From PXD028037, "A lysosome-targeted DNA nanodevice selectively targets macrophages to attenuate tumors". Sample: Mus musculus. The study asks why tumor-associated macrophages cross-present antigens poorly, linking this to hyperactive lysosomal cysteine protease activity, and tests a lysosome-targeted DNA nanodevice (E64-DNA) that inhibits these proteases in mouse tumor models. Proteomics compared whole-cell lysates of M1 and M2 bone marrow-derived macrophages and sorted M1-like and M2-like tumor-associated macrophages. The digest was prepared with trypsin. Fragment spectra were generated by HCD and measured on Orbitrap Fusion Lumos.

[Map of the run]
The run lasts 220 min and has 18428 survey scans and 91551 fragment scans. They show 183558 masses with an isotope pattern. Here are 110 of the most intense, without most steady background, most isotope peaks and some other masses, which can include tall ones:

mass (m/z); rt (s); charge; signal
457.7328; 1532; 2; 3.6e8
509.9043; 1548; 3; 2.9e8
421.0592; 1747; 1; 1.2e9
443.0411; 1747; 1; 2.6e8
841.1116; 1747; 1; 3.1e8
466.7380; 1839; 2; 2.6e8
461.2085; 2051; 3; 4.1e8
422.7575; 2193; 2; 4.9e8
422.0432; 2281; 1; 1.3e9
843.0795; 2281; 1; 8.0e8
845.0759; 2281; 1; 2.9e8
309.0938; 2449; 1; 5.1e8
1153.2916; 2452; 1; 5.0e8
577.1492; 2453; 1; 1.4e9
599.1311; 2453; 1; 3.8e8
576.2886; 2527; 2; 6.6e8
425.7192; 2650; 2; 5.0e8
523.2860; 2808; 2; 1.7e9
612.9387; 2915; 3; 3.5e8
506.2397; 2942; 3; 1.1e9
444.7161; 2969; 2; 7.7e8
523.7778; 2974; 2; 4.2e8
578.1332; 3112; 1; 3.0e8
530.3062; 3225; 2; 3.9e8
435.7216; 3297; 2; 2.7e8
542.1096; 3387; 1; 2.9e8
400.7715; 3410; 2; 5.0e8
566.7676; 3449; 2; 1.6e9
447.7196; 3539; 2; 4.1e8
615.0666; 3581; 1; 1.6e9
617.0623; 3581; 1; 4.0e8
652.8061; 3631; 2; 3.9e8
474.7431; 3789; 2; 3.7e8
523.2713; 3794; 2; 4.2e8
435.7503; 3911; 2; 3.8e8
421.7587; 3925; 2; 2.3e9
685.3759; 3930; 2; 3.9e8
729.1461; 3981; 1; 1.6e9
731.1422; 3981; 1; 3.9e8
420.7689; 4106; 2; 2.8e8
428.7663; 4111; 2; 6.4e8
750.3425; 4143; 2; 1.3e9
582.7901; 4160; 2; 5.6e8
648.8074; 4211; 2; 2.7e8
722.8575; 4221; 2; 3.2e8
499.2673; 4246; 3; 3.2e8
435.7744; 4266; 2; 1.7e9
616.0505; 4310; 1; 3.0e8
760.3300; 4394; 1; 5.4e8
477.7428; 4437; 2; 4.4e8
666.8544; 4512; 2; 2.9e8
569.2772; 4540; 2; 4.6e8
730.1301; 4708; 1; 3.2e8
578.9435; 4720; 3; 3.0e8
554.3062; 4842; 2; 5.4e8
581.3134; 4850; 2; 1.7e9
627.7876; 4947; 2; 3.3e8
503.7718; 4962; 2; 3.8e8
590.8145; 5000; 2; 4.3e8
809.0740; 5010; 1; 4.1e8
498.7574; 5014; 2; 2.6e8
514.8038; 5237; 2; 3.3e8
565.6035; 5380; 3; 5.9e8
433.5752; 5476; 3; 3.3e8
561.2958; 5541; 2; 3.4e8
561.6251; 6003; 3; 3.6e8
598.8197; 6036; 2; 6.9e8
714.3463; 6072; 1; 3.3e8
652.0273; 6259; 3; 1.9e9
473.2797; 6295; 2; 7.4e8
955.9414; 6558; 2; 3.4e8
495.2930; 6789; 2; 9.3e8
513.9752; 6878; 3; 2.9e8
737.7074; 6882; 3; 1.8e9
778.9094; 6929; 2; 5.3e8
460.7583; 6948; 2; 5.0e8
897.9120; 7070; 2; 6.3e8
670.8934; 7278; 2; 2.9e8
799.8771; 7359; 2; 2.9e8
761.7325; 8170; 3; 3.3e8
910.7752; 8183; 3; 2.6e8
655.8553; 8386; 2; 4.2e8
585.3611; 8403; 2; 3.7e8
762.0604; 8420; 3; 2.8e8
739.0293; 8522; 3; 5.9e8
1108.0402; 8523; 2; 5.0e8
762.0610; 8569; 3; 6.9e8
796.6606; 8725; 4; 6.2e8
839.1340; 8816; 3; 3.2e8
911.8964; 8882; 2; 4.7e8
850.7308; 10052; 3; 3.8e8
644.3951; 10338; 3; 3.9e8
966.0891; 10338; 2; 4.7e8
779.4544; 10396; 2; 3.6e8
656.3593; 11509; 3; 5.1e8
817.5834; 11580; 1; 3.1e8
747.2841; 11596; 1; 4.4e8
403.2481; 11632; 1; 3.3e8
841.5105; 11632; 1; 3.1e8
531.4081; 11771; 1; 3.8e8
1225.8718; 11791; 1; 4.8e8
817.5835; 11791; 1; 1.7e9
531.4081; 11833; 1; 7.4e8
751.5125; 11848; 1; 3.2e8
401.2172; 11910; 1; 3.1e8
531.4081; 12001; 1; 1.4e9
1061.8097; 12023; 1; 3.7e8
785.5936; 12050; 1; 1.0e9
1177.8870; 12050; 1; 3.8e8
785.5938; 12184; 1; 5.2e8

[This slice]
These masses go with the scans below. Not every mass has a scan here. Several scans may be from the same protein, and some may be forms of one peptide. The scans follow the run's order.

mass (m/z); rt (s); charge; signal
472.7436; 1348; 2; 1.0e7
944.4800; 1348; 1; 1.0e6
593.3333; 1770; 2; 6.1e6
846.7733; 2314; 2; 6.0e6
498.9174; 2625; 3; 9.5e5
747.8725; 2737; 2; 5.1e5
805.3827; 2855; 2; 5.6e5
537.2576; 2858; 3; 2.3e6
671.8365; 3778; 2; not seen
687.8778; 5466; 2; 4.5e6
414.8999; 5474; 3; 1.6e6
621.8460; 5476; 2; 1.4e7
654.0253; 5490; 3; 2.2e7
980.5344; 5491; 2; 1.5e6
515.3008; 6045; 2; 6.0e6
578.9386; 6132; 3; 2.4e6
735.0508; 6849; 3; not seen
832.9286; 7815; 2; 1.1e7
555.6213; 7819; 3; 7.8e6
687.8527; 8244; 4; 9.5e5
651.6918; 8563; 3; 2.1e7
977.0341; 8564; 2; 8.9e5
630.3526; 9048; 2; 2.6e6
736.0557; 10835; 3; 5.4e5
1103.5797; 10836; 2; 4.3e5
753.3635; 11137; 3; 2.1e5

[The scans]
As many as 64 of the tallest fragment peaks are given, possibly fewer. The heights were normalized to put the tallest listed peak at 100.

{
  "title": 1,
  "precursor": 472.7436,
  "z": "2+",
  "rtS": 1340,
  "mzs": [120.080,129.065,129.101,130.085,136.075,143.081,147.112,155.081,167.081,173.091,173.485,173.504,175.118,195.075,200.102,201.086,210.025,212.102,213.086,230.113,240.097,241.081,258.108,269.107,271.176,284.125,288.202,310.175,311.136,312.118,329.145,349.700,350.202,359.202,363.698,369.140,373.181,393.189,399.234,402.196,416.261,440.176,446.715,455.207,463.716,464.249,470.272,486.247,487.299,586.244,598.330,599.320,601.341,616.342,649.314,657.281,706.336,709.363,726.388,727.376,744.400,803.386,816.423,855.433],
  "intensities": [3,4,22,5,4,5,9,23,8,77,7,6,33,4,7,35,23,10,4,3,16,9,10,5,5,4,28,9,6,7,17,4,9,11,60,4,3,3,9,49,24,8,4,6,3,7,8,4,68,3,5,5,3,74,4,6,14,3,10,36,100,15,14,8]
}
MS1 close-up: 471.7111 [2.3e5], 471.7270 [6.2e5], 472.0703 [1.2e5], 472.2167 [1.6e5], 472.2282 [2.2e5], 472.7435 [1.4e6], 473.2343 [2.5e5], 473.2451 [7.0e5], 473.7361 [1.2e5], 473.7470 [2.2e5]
Potential peptides:
#1 AEQEAQLR (99%)
Source protein: Guanylate-binding protein 5 (Gbp5, Q8CFB4)
Annotation: y6+ (744.40), a2+ (173.09), y5+ (616.34), y4+ (487.30), y6-H2O++ (363.70), y6-NH3+ (727.38), b2+ (201.09), y1+ (175.12), y2+ (288.20), y3+ (416.26), b3+ (329.15), internal EQ-H2O (240.10), internal EQ (258.11), y6-H2O+ (726.39), y3-NH3+ (399.23), b4-H2O+ (440.18), y7-H2O+ (855.43), y4-NH3+ (470.27), b3-NH3+ (312.12), internal AQ (200.10), b3-H2O+ (311.14), b6+ (657.28), y5-NH3+ (599.32), y5-H2O+ (598.33), y2-NH3+ (271.18), internal EQ-CO (230.11)

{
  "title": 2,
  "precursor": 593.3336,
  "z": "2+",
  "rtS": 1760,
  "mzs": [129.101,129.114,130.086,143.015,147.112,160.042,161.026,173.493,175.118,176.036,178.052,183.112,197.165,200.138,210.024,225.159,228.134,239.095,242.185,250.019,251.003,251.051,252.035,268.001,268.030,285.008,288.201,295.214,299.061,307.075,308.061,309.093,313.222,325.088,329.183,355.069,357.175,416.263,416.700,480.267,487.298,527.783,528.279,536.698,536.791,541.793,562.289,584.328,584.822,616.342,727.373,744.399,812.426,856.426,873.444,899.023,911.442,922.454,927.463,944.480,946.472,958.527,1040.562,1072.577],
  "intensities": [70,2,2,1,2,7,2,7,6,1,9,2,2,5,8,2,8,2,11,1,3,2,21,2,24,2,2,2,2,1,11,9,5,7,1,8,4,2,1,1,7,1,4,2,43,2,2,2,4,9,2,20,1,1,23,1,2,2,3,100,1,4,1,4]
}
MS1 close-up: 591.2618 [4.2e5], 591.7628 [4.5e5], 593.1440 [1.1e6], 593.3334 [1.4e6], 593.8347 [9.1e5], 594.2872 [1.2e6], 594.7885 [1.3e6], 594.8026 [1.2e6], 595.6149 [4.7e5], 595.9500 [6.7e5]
Compared with scan 1, this peptide measures about 241.18 Da heavier. Shared peaks include scan 1's y1+, y2+, y3+, y4+, y5+ and y6+.
Potential peptides:
#1 IKAEQEAQLR (99%)
Source protein: Guanylate-binding protein 5 (Gbp5, Q8CFB4)
Annotation: y8+ (944.48), y9++ (536.79), y7+ (873.44), y6+ (744.40), b2+ (242.19), y5+ (616.34), y4+ (487.30), y1+ (175.12), b3+ (313.22), internal KA (200.14), y9-NH3++ (528.28), y9+ (1072.58), parent-NH3++ (584.82), y8-NH3+ (927.46), R immonium (129.11), b2-NH3+ (225.16), parent-H2O++ (584.33), y6-NH3+ (727.37), y3+ (416.26), y2+ (288.20), b3-H2O+ (295.21), y7-NH3+ (856.43), y9-H2O++ (527.78), internal KAE (329.18)

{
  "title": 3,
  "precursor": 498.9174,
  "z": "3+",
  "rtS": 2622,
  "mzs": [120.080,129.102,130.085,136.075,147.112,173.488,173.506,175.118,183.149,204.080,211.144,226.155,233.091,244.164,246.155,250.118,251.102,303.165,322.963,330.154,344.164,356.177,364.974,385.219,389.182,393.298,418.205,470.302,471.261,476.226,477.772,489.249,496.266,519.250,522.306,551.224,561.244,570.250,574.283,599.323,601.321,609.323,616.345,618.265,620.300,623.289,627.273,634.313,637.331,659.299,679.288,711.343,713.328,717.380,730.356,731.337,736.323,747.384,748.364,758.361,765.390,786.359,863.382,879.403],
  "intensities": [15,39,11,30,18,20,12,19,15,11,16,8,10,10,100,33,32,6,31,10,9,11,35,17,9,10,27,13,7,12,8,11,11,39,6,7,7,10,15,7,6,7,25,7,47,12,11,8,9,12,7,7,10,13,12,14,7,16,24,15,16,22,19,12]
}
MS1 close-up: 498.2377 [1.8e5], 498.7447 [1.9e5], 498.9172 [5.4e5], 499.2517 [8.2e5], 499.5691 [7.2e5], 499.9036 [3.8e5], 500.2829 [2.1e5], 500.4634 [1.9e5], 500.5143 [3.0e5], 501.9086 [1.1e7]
Potential peptides:
#1 NYKPIMQTTGN[+0.9840]AR (99%)
Source protein: Neutral cholesterol ester hydrolase 1 (Nceh1, Q8BLF1)
Annotation: y2+ (246.16), y6+ (620.30), y5+ (519.25), a2+ (250.12), Y immonium (136.08), y4+ (418.21), b5+ (616.35), y7+ (748.36), y1+ (175.12), b6+ (747.38), y7-NH3+ (731.34), y8+ (879.40), b6-NH3+ (730.36), b3-NH3+ (389.18), b5-NH3+ (599.32), y11++ (609.32)

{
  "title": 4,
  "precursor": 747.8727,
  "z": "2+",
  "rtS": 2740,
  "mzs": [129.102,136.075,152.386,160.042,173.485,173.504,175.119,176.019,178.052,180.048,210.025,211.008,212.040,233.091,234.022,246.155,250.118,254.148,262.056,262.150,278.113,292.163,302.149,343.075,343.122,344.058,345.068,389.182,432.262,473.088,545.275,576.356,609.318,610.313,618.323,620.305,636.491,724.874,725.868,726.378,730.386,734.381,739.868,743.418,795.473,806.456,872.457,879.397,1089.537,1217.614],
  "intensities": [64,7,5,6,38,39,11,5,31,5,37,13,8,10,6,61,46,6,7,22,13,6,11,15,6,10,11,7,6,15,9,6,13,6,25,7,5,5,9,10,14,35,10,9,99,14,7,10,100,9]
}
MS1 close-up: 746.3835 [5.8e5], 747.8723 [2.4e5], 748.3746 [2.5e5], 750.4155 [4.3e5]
Same neutral mass as scan 3, at another charge, but 2 min later. The peaks in common include that scan's y1+, y2+, y6+, y8+ and y11++.
Potential peptides:
#1 NYKPIMQTTGN[+0.9840]AR (98%)
Source protein: Neutral cholesterol ester hydrolase 1 (Nceh1, Q8BLF1)
Annotation: y10+ (1089.54), y2+ (246.16), a2+ (250.12), b2+ (278.11), y11++ (609.32), y1+ (175.12), y8+ (879.40), y10++ (545.28), Y immonium (136.08), y6+ (620.31), b3-NH3+ (389.18)

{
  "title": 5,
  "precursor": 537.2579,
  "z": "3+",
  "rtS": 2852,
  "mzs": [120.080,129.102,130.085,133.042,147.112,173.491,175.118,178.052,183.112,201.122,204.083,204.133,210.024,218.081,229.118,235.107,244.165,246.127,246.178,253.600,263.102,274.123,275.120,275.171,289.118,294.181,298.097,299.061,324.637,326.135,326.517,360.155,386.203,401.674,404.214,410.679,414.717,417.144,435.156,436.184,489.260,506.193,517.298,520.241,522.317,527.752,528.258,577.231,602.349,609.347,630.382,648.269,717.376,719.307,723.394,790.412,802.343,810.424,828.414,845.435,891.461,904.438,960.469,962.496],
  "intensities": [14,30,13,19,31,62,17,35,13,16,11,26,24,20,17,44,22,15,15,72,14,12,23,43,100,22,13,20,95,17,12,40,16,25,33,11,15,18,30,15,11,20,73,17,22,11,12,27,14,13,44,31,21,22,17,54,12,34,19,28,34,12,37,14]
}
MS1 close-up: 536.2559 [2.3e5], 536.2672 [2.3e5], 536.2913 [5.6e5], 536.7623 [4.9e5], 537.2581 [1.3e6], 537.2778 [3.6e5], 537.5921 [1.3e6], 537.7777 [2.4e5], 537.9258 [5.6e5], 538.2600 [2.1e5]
Potential peptides:
#1 HC[+57.0215]HAAAATC[+57.0215]ILEAGK (99%)
Source protein: COMM domain-containing protein 3 (Commd3, Q63829)
Annotation: b5++ (289.12), b6++ (324.64), y5+ (517.30), b4++ (253.60), y7+ (790.41), y6+ (630.38), y3+ (275.17), b7++ (360.16), y8+ (891.46), y4+ (404.21), y1+ (147.11), b6+ (648.27), y1-H2O+ (129.10), b3+ (435.16), b5+ (577.23), y2+ (204.13), b8-H2O++ (401.67), b7+ (719.31), b4+ (506.19), b3++ (218.08), C(cam) immonium (133.04), b3-H2O+ (417.14), y4-H2O+ (386.20), internal C[+57.0215]I-CO (246.13), y9+ (962.50), b2+ (298.10), y1-NH3+ (130.09), b8-H2O+ (802.34), internal C[+57.0215]I (274.12), b8++ (410.68)

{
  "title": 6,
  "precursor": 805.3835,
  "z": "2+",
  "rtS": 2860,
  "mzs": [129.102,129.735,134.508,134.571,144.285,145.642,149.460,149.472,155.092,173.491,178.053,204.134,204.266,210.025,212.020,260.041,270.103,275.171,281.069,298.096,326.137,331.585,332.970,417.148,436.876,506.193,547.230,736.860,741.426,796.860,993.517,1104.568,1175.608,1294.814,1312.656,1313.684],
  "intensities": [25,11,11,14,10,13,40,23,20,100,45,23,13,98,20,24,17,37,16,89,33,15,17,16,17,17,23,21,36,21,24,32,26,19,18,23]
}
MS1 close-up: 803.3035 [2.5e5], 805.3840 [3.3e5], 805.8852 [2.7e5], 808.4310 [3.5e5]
Same neutral mass as scan 5, at another charge and at about the same time. The peaks in common include scan 5's b2+, b4+, y2+ and y3+.
Potential peptides:
#1 HC[+57.0215]HAAAATC[+57.0215]ILEAGK (99%)
Source protein: COMM domain-containing protein 3 (Commd3, Q63829)
Annotation: b2+ (298.10), y3+ (275.17), y11+ (1104.57), y12+ (1175.61), y1-H2O+ (129.10), y2+ (204.13), b10++ (547.23), y14++ (736.86), parent-NH3++ (796.86), y13+ (1312.66), b4+ (506.19), a2+ (270.10), b3-H2O+ (417.15)

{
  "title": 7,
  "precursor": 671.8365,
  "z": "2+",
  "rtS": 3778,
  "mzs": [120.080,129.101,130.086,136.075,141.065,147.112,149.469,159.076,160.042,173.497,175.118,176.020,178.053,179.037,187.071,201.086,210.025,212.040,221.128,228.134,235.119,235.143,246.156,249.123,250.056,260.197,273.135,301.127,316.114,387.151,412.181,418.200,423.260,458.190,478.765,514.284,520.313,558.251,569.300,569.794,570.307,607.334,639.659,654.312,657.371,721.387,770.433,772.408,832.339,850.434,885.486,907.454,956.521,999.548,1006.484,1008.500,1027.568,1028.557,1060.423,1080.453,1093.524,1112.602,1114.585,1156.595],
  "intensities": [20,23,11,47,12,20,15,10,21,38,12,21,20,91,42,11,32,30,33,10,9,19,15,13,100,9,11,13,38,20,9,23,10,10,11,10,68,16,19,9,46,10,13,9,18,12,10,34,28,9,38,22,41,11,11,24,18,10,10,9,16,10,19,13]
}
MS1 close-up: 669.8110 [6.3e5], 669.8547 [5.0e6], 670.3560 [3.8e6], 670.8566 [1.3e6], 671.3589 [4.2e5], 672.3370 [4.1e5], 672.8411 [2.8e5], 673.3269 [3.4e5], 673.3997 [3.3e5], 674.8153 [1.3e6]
Potential peptides:
#1 ADEAALDHPYLK (99%)
Source protein: COMM domain-containing protein 3 (Commd3, Q63829)
Annotation: y4+ (520.31), Y immonium (136.08), b2+ (187.07), y8+ (956.52), b3+ (316.11), y7+ (885.49), y6+ (772.41), y1-H2O+ (129.10), y1+ (147.11), b4+ (387.15), y5+ (657.37), y9+ (1027.57), y10+ (1156.60), y1-NH3+ (130.09), y8++ (478.77), b5+ (458.19), y9++ (514.28), y3+ (423.26), a2+ (159.08), y10-H2O++ (569.79), b8++ (412.18), y2+ (260.20)
Looks chimeric with: DGYTGENSPLYK, charge 2, m/z 672.31; its peaks: y6+ (721.39), y7+ (850.43), y8+ (907.45), y9+ (1008.50)

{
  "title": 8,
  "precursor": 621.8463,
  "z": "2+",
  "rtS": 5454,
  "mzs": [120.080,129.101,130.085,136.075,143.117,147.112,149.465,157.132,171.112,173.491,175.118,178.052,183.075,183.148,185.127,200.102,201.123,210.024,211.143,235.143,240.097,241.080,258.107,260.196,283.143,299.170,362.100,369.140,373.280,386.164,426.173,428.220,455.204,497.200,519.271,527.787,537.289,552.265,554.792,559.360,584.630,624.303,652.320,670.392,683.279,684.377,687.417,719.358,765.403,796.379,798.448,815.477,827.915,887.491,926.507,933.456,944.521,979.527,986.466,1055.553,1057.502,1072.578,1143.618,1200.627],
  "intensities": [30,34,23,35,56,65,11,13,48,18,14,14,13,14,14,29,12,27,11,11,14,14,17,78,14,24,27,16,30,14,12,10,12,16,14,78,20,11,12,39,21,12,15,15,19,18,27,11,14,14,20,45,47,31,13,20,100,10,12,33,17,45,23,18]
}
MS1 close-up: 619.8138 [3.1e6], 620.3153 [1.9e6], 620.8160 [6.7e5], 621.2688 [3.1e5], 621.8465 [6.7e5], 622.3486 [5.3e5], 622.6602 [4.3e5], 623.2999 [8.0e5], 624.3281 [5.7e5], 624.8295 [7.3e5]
Potential peptides:
#1 VAQEQQWILK (99%)
Source protein: Guanylate-binding protein 5 (Gbp5, Q8CFB4)
Annotation: y7+ (944.52), y2+ (260.20), y8-H2O++ (527.79), y1+ (147.11), a2+ (143.12), b2+ (171.11), y6+ (815.48), y8+ (1072.58), y4+ (559.36), y1-H2O+ (129.10), y8-NH3+ (1055.55), y3+ (373.28), internal AQ (200.10), y5+ (687.42), b3+ (299.17), y1-NH3+ (130.09), y9+ (1143.62), y6-NH3+ (798.45), internal QE (258.11), y5-NH3+ (670.39), internal QEQ (386.16), internal QE-H2O (240.10), y7-H2O+ (926.51), b4+ (428.22)

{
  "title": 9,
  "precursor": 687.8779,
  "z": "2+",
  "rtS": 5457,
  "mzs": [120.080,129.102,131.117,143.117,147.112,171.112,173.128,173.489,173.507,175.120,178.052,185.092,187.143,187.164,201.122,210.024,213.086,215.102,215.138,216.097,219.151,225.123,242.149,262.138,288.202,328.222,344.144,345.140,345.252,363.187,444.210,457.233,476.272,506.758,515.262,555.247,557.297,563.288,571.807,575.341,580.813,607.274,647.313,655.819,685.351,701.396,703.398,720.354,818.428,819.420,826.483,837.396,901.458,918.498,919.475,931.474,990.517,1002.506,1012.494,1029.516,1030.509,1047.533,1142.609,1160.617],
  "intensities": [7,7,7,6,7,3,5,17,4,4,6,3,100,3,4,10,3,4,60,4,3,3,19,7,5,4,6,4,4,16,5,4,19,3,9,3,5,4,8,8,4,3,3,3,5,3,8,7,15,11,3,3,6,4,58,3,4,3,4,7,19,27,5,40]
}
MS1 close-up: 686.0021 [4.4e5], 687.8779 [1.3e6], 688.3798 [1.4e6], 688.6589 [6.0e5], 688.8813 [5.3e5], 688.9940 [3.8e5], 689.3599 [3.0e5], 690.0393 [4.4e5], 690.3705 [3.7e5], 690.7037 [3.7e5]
Potential peptides:
#1 TILQTDQVLTDK (99%)
Source protein: Guanylate-binding protein 5 (Gbp5, Q8CFB4)
Annotation: a2+ (187.14), b2+ (215.14), y8+ (919.48), y10+ (1160.62), y9+ (1047.53), y4+ (476.27), y9-NH3+ (1030.51), internal LQ (242.15), y3+ (363.19), y7+ (818.43), y9-H2O++ (515.26), y6+ (703.40), y5+ (575.34), y10-H2O++ (571.81), y1+ (147.11), y9-H2O+ (1029.52), y1-H2O+ (129.10), y2+ (262.14), y8-H2O+ (901.46), y10-H2O+ (1142.61), internal TDQV (444.21), internal QTD (345.14), y10++ (580.81), b3+ (328.22)

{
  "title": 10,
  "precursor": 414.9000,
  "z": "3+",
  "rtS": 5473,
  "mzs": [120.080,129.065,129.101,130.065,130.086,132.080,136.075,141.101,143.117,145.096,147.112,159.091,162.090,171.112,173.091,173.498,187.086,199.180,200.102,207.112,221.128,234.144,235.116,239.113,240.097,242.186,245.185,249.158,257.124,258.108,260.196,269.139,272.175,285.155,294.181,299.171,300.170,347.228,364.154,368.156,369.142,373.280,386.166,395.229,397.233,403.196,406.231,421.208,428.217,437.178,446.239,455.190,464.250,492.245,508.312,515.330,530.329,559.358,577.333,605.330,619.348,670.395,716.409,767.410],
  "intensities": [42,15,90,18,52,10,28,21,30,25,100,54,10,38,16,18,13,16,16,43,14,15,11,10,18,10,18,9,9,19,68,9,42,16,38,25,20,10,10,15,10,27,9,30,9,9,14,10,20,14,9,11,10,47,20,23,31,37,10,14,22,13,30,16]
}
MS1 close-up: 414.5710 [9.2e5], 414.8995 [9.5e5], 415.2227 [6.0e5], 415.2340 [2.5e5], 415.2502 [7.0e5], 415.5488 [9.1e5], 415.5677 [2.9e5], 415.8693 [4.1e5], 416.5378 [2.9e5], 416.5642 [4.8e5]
Same neutral mass as scan 8, at another charge and at about the same time. The peaks in common include that scan's b2+, b3+, b4+, y1+, y2+, y3+ and y4+.
Potential peptides:
#1 VAQEQQWILK (99%)
Source protein: Guanylate-binding protein 5 (Gbp5, Q8CFB4)
Annotation: y1+ (147.11), y1-H2O+ (129.10), y2+ (260.20), W immonium (159.09), y1-NH3+ (130.09), b2+ (171.11), y4+ (559.36), a2+ (143.12), y3+ (373.28), b3+ (299.17), b4+ (428.22), internal QEQ-H2O (368.16), y5-NH3+ (670.40), y2-H2O+ (242.19), y7-NH3++ (464.25), internal QEQ (386.17)
Looks chimeric with: KYEAIQLTFK, charge 3, m/z 414.24; its peaks: y2+ (294.18), y3+ (395.23), b3+ (421.21), b4+ (492.25), y4+ (508.31), b5+ (605.33)

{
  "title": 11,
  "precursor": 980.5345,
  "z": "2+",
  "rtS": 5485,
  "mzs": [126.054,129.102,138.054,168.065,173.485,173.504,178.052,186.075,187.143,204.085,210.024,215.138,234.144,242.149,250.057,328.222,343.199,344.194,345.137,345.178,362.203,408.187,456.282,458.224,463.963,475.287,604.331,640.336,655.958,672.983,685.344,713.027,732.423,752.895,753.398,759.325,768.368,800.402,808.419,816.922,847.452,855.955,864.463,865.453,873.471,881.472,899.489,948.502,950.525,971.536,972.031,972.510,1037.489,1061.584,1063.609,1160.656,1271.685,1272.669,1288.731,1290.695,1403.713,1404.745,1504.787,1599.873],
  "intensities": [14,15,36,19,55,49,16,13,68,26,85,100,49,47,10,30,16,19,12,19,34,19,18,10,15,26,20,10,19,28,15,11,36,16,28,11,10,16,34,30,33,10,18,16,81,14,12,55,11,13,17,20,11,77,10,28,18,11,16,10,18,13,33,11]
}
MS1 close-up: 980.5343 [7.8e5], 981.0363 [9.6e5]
Against scan 9, this peptide measures about 585.31 Da heavier. Shared peaks include that scan's b2+ and b3+. Shifted by that mass: scan 9's y1+ to 732.42 (y6+ here), y2+ to 847.45 (y7+ here), y3+ to 948.50 (y8+ here), y4+ to 1061.58 (y9+ here), y5+ to 1160.66 (y10+ here).
Potential peptides:
#1 TILQTDQVLTDKEIQSK (99%)
Source protein: Guanylate-binding protein 5 (Gbp5, Q8CFB4)
Annotation: b2+ (215.14), y15++ (873.47), y9+ (1061.58), a2+ (187.14), y8+ (948.50), y2+ (234.14), internal LQ (242.15), y6+ (732.42), y3+ (362.20), y14-NH3++ (808.42), y13+ (1504.79), y7+ (847.45), y14++ (816.92), b3+ (328.22), y13++ isotope (753.40), y10+ (1160.66), y4+ (475.29), y5+ (604.33), y3-NH3+ (345.18), y3-H2O+ (344.19), y15-H2O++ (864.46), y12+ (1403.71), y11-NH3+ (1271.69), b4+ (456.28), parent-NH3++ (972.03), y13++ (752.90), internal LQT (343.20), y11+ (1288.73), b7+ (800.40), y1-H2O+ (129.10), b8-H2O+ (881.47), parent-H2O++ (971.54), b8+ (899.49), internal LQTD (458.22)

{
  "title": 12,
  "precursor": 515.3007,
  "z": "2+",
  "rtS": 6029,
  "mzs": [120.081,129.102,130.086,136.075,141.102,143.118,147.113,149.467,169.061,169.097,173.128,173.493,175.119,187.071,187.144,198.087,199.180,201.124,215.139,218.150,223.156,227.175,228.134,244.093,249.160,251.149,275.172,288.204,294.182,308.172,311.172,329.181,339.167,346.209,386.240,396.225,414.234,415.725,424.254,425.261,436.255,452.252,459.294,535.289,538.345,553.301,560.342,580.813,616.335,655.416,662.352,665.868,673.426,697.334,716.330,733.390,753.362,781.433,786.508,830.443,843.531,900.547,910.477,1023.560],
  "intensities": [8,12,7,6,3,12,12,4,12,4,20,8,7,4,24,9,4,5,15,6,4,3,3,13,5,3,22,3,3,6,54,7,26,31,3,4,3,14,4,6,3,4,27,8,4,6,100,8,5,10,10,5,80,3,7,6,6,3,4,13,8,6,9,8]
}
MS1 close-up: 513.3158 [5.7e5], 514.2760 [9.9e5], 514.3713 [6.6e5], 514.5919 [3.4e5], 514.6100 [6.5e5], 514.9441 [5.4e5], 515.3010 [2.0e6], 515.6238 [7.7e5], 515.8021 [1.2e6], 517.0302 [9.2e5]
Potential peptides:
#1 EGGLLTLAGAK (99%)
Source protein: Dihydropteridine reductase (Qdpr, Q8BVI4)
Annotation: y6+ (560.34), y7+ (673.43), y4+ (346.21), y5+ (459.29), b4-H2O+ (339.17), internal LT-CO (187.14), y3+ (275.17), internal LT (215.14), b3+ (244.09), y1+ (147.11), y1-H2O+ (129.10), b2-H2O+ (169.06), y7-H2O+ (655.42), y9+ (843.53), y4-NH3+ (329.18), y1-NH3+ (130.09), b6-H2O+ (553.30), y10+ (900.55), y2+ (218.15), y2-NH3+ (201.12), y8+ (786.51), b5-H2O+ (452.25), internal LL-CO (199.18), b2+ (187.07), internal LL (227.18), internal GGL (228.13)

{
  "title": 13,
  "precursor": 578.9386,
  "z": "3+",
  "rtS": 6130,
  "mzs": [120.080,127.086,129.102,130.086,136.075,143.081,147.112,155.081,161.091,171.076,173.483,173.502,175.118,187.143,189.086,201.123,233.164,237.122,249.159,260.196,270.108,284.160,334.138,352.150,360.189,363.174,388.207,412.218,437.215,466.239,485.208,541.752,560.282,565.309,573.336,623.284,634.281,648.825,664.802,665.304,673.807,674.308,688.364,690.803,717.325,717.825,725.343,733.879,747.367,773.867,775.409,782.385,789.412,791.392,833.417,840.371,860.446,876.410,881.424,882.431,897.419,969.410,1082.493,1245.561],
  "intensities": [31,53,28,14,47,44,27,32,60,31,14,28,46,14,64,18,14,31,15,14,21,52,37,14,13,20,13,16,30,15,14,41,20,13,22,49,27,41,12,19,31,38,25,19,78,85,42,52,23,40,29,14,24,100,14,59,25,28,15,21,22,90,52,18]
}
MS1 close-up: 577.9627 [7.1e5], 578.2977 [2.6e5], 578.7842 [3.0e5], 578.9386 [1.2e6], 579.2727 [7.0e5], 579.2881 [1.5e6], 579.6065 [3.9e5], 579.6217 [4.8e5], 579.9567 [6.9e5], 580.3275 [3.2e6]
Potential peptides:
#1 STLSTYLEDC[+57.0215]KFDR (99%)
Source protein: COMM domain-containing protein 3 (Commd3, Q63829)
Annotation: y7+ (969.41), y11++ isotope (717.83), y11++ (717.33), b2+ (189.09), a2+ (161.09), y6+ (840.37), y8+ (1082.49), b3-H2O+ (284.16), y9++ (623.28), Y immonium (136.08), y1+ (175.12), y5+ (725.34), y8++ (541.75), y12++ (773.87), y10++ isotope (674.31), internal STY-H2O (334.14), b2-H2O+ (171.08), y10++ (673.81), F immonium (120.08), y3+ (437.22), y5++ (363.17), y10-H2O++ isotope (665.30), internal LS (201.12), y9+ (1245.56), y7++ (485.21), internal STY (352.15), y4+ (565.31), y10-H2O++ (664.80)

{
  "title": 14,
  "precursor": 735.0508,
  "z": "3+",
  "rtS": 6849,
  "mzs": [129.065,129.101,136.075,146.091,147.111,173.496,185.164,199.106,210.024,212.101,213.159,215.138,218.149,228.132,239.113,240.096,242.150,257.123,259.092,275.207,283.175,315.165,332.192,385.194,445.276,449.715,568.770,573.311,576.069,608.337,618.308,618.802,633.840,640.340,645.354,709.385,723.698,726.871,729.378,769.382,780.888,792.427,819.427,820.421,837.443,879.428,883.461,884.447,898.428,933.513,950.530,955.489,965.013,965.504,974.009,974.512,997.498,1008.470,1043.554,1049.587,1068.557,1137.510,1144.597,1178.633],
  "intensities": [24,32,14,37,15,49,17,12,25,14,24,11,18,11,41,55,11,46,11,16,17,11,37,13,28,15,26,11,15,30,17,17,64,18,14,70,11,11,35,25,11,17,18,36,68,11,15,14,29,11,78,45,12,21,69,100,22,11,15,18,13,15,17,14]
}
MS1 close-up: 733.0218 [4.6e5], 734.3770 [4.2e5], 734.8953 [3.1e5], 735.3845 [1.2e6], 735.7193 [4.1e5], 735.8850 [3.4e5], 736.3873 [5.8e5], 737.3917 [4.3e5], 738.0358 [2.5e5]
Potential peptides:
#1 QQPGKGTQAEEVLQTYLNAK (99%)
Source protein: Guanylate-binding protein 5 (Gbp5, Q8CFB4)
Annotation: y18++ isotope (974.51), y8+ (950.53), y6+ (709.39), y18++ (974.01), y7+ (837.44), b2-NH3+ (240.10), b2+ (257.12), b2-H2O+ (239.11), y3+ (332.19), y7-NH3+ (820.42), parent-NH3+++ (729.38), y1-H2O+ (129.10), y5+ (608.34), y4+ (445.28), b11-H2O++ (568.77), internal VL (213.16), y18-NH3++ (965.50), y9+ (1049.59), y7-H2O+ (819.43), y2+ (218.15), internal VL-CO (185.16), internal PGK (283.18), b12-H2O++ (618.31), b11-NH3+ (1137.51), y1+ (147.11), Y immonium (136.08), y10+ (1178.63), y18-H2O++ (965.01), b10-NH3+ (1008.47), internal LQ (242.15), internal LN (228.13), y3-NH3+ (315.17), internal EE (259.09), b9-NH3+ (879.43)

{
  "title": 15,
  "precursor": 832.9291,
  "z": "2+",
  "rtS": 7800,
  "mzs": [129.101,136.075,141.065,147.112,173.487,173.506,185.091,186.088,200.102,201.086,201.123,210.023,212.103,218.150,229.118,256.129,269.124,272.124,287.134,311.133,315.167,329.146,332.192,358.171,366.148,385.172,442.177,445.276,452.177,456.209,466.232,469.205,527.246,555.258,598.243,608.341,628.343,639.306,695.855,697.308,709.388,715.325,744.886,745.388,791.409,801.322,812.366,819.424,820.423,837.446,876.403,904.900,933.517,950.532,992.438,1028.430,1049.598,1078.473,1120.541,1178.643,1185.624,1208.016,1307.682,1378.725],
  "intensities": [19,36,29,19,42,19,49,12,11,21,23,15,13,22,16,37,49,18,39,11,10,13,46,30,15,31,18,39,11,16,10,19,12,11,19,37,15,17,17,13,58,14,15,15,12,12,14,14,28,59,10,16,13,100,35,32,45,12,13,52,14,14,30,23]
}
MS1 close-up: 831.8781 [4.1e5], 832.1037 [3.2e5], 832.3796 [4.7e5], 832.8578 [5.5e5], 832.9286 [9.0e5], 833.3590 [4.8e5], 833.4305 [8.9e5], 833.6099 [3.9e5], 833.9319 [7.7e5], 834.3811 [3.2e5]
Relative to scan 14, the neutral mass is about 538.29 Da lighter. Shared peaks include scan 14's y3+, y4+, y5+, y6+, y7+, y8+, y9+ and y10+.
Potential peptides:
#1 GTQAEEVLQTYLNAK (99%)
Source protein: Guanylate-binding protein 5 (Gbp5, Q8CFB4)
Annotation: y8+ (950.53), y7+ (837.45), y6+ (709.39), y10+ (1178.64), b3-H2O+ (269.12), y3+ (332.19), y9+ (1049.60), b3+ (287.13), y4+ (445.28), y5+ (608.34), Y immonium (136.08), b4+ (358.17), y11+ (1307.68), b2-H2O+ (141.07), y7-NH3+ (820.42), y2-NH3+ (201.12), y12+ (1378.73), y2+ (218.15), internal AE (201.09), b6-H2O+ (598.24), y1+ (147.11), b5-H2O+ (469.21), y1-H2O+ (129.10), internal EV (229.12), y13-H2O++ isotope (745.39), y13-H2O++ (744.89), b7+ (715.33), b7-H2O+ (697.31), internal QAE (329.15), internal NA (186.09), internal QAE-H2O (311.13), internal QA (200.10), y3-NH3+ (315.17)

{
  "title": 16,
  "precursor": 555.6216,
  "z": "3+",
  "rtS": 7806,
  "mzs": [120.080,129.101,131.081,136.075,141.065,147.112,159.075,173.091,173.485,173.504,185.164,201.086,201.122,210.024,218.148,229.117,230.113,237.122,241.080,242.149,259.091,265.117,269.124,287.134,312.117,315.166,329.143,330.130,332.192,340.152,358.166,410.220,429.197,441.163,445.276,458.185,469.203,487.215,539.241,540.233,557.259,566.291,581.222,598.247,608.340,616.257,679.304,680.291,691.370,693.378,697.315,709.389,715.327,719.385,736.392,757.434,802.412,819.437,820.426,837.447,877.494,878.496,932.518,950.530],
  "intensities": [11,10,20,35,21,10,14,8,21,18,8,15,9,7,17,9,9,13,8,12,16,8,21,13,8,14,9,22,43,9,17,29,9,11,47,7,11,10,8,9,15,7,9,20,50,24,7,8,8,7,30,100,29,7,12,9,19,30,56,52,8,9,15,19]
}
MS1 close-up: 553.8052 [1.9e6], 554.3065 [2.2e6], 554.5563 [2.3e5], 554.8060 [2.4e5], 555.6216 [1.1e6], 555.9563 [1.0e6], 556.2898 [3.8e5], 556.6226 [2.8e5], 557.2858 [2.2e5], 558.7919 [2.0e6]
Same neutral mass as scan 15, at another charge and at about the same time. The peaks in common include that scan's y1+, y2+, y3+, y4+, y5+, y6+, y7+ and y8+.
Potential peptides:
#1 GTQAEEVLQTYLNAK (99%)
Source protein: Guanylate-binding protein 5 (Gbp5, Q8CFB4)
Annotation: y6+ (709.39), y7-NH3+ (820.43), y7+ (837.45), y5+ (608.34), y4+ (445.28), y3+ (332.19), Y immonium (136.08), y7-H2O+ (819.44), b7-H2O+ (697.32), y7-H2O++ (410.22), b7+ (715.33), b6+ (616.26), internal AEE (330.13), b3-H2O+ (269.12), b2-H2O+ (141.07), a2+ (131.08), b6-H2O+ (598.25), y8+ (950.53), y2+ (218.15), internal EE (259.09), y8-H2O+ (932.52), internal AE (201.09), b2+ (159.08), y3-NH3+ (315.17), b3+ (287.13), internal TY-CO (237.12), internal LQ (242.15), b5-H2O+ (469.20), y1+ (147.11), b5+ (487.22), y1-H2O+ (129.10), internal QAE (329.14), internal EV (229.12), internal TQ (230.11), internal AEEV (429.20), y2-NH3+ (201.12), y6-H2O+ (691.37), internal AE-CO (173.09), internal TY (265.12), internal AEE-H2O (312.12), internal EE-H2O (241.08), internal QAEE (458.19)

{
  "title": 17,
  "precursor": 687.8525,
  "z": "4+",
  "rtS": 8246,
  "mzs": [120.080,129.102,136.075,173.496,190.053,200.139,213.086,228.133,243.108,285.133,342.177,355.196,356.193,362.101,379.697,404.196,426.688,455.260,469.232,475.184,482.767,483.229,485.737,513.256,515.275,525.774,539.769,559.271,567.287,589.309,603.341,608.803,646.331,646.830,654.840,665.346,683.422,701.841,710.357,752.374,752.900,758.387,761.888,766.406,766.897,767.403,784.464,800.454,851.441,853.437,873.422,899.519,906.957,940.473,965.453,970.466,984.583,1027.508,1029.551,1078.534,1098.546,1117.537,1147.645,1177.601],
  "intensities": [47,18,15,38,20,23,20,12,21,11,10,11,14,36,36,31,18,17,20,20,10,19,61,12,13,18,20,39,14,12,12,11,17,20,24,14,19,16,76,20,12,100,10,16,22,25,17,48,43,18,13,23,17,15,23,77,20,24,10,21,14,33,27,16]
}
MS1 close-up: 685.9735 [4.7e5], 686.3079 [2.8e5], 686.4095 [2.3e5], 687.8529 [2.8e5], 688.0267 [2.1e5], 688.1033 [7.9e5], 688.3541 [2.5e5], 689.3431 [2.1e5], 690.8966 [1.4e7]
Potential peptides:
#1 C[+39.9949]KIDTHNIIVNQLVFPDPEKPC[+57.0215]K (65%)
Source protein: ATPase GET3 (Get3, O54984), if the peptide is right
Annotation: y6+ (758.39), y8+ (970.47), b12++ (710.36), y8++ (485.74), F immonium (120.08), y9++ (559.27), y6++ (379.70), y9+ (1117.54), y3+ (404.20), b13++ isotope (767.40), b8+ (965.45), internal NI-CO (200.14), b13++ (766.90), b9+ (1078.53), internal NQ (243.11), internal PD (213.09), b11++ isotope (646.83), b9++ (539.77), b8++ (483.23), y1-H2O+ (129.10), b7++ (426.69), b11++ (646.33), internal IVNQ (455.26), b12-NH3++ (701.84), b10+ (1177.60), internal NQL (356.19), y11++ (665.35), y7+ (873.42), b10++ (589.31), internal NI (228.13), internal PEK (355.20), y10++ (608.80), internal VNQ (342.18)

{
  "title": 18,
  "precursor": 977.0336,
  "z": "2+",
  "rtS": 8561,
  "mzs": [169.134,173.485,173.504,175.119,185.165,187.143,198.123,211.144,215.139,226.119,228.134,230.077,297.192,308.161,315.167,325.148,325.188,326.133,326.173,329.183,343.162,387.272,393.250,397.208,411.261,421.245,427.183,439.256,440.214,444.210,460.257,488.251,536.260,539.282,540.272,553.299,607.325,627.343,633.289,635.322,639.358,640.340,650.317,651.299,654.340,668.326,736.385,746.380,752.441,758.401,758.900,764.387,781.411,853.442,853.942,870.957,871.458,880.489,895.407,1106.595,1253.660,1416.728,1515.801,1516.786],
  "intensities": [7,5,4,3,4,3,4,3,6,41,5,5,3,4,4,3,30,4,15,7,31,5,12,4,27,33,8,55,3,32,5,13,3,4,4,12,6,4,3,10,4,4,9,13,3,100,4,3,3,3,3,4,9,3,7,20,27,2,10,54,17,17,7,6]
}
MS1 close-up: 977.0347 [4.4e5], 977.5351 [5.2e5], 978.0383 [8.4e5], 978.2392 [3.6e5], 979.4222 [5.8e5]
Potential peptides:
#1 LVPQVYFPEQIHDVIR (99%)
Source protein: Neutral cholesterol ester hydrolase 1 (Nceh1, Q8BLF1)
Annotation: y9+ (1106.60), b4-NH3+ (421.25), internal VPQ (325.19), y14++ isotope (871.46), y14++ (870.96), y10+ (1253.66), y11+ (1416.73), internal PQVY (488.25), internal PQVYF (635.32), y12+ (1515.80), y3+ (387.27), y5+ (639.36), a2+ (185.17), y12++ isotope (758.90), y12++ (758.40), y6+ (752.44), y1+ (175.12)

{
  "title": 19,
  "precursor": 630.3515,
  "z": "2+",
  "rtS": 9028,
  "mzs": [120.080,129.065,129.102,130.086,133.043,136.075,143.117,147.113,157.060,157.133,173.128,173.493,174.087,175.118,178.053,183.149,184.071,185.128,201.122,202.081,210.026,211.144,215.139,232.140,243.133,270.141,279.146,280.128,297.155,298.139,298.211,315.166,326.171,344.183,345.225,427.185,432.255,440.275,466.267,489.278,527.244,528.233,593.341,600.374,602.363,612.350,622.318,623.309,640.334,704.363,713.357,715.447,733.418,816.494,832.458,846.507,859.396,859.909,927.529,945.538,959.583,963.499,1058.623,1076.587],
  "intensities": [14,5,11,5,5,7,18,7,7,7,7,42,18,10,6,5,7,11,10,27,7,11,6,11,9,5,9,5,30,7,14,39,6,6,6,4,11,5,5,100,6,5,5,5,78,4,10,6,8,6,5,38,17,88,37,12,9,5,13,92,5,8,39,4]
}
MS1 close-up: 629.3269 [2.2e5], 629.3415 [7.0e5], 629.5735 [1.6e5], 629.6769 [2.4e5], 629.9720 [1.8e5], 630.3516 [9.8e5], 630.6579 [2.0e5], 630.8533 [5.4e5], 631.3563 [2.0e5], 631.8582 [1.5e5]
Potential peptides:
#1 NSLETLLGSIGR (99%)
Source protein: COMM domain-containing protein 3 (Commd3, Q63829)
Annotation: y5+ (489.28), y9+ (945.54), y8+ (816.49), y6+ (602.36), b3+ (315.17), y10+ (1058.62), y7+ (715.45), b3-H2O+ (297.16), b2+ (202.08), a2+ (174.09), y9-H2O+ (927.53), y4+ (432.26), y2+ (232.14), internal SL (201.12), y1+ (175.12), internal LE (243.13), b6-H2O+ (640.33), b2-H2O+ (184.07), b3-NH3+ (298.14), internal SL-CO (173.13), b5-H2O+ (527.24), internal LET-H2O (326.17), y3+ (345.23), internal LET (344.18), internal TL (215.14), b5-NH3+ (528.23), b4-NH3+ (427.19)

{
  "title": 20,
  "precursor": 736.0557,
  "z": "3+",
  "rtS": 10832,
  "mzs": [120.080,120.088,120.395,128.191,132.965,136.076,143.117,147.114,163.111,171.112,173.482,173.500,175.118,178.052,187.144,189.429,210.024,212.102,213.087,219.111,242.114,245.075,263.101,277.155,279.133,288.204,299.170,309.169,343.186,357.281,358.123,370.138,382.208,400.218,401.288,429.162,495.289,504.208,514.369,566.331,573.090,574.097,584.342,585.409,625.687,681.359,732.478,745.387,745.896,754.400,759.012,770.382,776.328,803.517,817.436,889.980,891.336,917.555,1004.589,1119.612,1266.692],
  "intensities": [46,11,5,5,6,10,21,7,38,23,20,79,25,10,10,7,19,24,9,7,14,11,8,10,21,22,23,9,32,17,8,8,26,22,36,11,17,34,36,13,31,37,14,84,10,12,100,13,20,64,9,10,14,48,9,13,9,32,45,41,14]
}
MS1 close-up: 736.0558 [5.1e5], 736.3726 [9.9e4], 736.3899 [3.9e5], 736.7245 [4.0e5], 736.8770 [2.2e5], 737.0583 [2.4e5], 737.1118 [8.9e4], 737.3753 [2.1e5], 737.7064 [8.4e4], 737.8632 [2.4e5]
Potential peptides:
#1 GIQTLADPGSFDSNAFALLLR (99%)
Source protein: COMM domain-containing protein 3 (Commd3, Q63829)
Annotation: y6+ (732.48), y5+ (585.41), y14++ (754.40), y7+ (803.52), F immonium (120.08), y9+ (1004.59), y10+ (1119.61), y4+ (514.37), y3+ (401.29), internal PGSFD (504.21), y8+ (917.56), b4-H2O+ (382.21), y1+ (175.12), b3+ (299.17), b2+ (171.11), b4+ (400.22), y2+ (288.20), a2+ (143.12), y14-NH3++ (745.90), b5-H2O+ (495.29), internal PGS (242.11), b6+ (584.34), y11+ (1266.69), b6-H2O+ (566.33), y14-H2O++ (745.39), b7-H2O+ (681.36), internal DP (213.09), internal FD (263.10), internal AF (219.11)

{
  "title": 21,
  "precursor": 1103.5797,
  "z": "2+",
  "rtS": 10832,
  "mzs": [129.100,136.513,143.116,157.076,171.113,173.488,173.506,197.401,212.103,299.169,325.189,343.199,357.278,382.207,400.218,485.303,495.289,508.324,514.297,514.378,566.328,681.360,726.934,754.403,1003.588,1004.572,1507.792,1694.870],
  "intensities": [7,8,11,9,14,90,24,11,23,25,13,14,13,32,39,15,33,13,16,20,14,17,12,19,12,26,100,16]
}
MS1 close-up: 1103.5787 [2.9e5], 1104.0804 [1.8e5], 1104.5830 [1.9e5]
Same neutral mass as scan 20, in a different charge state and at about the same time. The peaks in common include that scan's b2+, b3+, b4+, y4+, y9+ and y14++.
Potential peptides:
#1 GIQTLADPGSFDSNAFALLLR (90%)
Source protein: COMM domain-containing protein 3 (Commd3, Q63829)
Annotation: y14+ (1507.79), b4+ (400.22), b5-H2O+ (495.29), b4-H2O+ (382.21), y9+ (1004.57), b3+ (299.17), y4+ (514.38), y14++ (754.40), b7-H2O+ (681.36), b2+ (171.11), b6-H2O+ (566.33), internal IQT (343.20), internal IQT-H2O (325.19), a2+ (143.12)

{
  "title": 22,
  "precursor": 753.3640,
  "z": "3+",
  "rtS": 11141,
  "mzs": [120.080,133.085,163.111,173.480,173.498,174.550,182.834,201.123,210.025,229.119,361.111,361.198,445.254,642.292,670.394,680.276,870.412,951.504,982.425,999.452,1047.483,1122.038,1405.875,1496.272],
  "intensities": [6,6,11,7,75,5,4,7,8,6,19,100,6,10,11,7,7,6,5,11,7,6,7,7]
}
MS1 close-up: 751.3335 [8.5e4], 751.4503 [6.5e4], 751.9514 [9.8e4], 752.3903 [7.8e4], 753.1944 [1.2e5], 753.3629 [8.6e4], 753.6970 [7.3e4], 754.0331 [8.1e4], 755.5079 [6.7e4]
Potential peptides:
#1 LALM[+15.9949]LNDMELVEDIFTSC[+57.0215]K (80%)
#2 LALMLNDM[+15.9949]ELVEDIFTSC[+57.0215]K (10%)
Source protein: 26S proteasome non-ATPase regulatory subunit 2 (Psmd2, Q8VDM4)
Annotation, assuming the first: y8+ (999.45), y5+ (642.29), y7+ (870.41), b9+ (1047.48), b4+ (445.25), F immonium (120.08), y8-NH3+ (982.43)

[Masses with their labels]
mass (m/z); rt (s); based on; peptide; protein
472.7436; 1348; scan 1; AEQEAQLR; Gbp5
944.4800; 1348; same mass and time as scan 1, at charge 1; AEQEAQLR; Gbp5
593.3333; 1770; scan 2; IKAEQEAQLR; Gbp5
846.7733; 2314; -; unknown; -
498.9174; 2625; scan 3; NYKPIMQTTGN[+0.9840]AR; Nceh1
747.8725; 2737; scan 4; NYKPIMQTTGN[+0.9840]AR; Nceh1
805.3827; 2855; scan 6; HC[+57.0215]HAAAATC[+57.0215]ILEAGK; Commd3
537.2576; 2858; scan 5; HC[+57.0215]HAAAATC[+57.0215]ILEAGK; Commd3
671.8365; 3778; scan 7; ADEAALDHPYLK; Commd3
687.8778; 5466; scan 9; TILQTDQVLTDK; Gbp5
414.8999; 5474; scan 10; VAQEQQWILK; Gbp5
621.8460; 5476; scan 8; VAQEQQWILK; Gbp5
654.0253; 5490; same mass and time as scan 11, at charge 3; TILQTDQVLTDKEIQSK; Gbp5
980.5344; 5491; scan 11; TILQTDQVLTDKEIQSK; Gbp5
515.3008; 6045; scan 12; EGGLLTLAGAK; Qdpr
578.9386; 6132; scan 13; STLSTYLEDC[+57.0215]KFDR; Commd3
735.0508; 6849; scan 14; QQPGKGTQAEEVLQTYLNAK; Gbp5
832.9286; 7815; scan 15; GTQAEEVLQTYLNAK; Gbp5
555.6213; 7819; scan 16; GTQAEEVLQTYLNAK; Gbp5
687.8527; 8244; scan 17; C[+39.9949]KIDTHNIIVNQLVFPDPEKPC[+57.0215]K (uncertain); Get3, if the peptide is right
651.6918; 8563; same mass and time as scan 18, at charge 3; LVPQVYFPEQIHDVIR; Nceh1
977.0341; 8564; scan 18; LVPQVYFPEQIHDVIR; Nceh1
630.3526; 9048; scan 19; NSLETLLGSIGR; Commd3
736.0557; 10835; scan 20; GIQTLADPGSFDSNAFALLLR; Commd3
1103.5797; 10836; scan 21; GIQTLADPGSFDSNAFALLLR; Commd3
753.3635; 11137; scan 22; LALM[+15.9949]LNDMELVEDIFTSC[+57.0215]K (site uncertain); Psmd2

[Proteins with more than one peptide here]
- Scans 1, 2, 8, 9, 10, 11, 14, 15 and 16: 7 peptides of Guanylate-binding protein 5 (Gbp5, Q8CFB4). These scans cover residues 448-467, 473-489, 537-546 and 556-565 of its 590 residues.
- Scans 3, 4 and 18: 2 peptides of Neutral cholesterol ester hydrolase 1 (Nceh1, Q8BLF1). These scans cover residues 149-164 and 299-311 of its 408 residues.
- Scans 5, 6, 7, 13, 19, 20 and 21: 5 peptides of COMM domain-containing protein 3 (Commd3, Q63829). These scans cover residues 10-30, 41-52, 61-75, 81-94 and 109-120 of its 195 residues.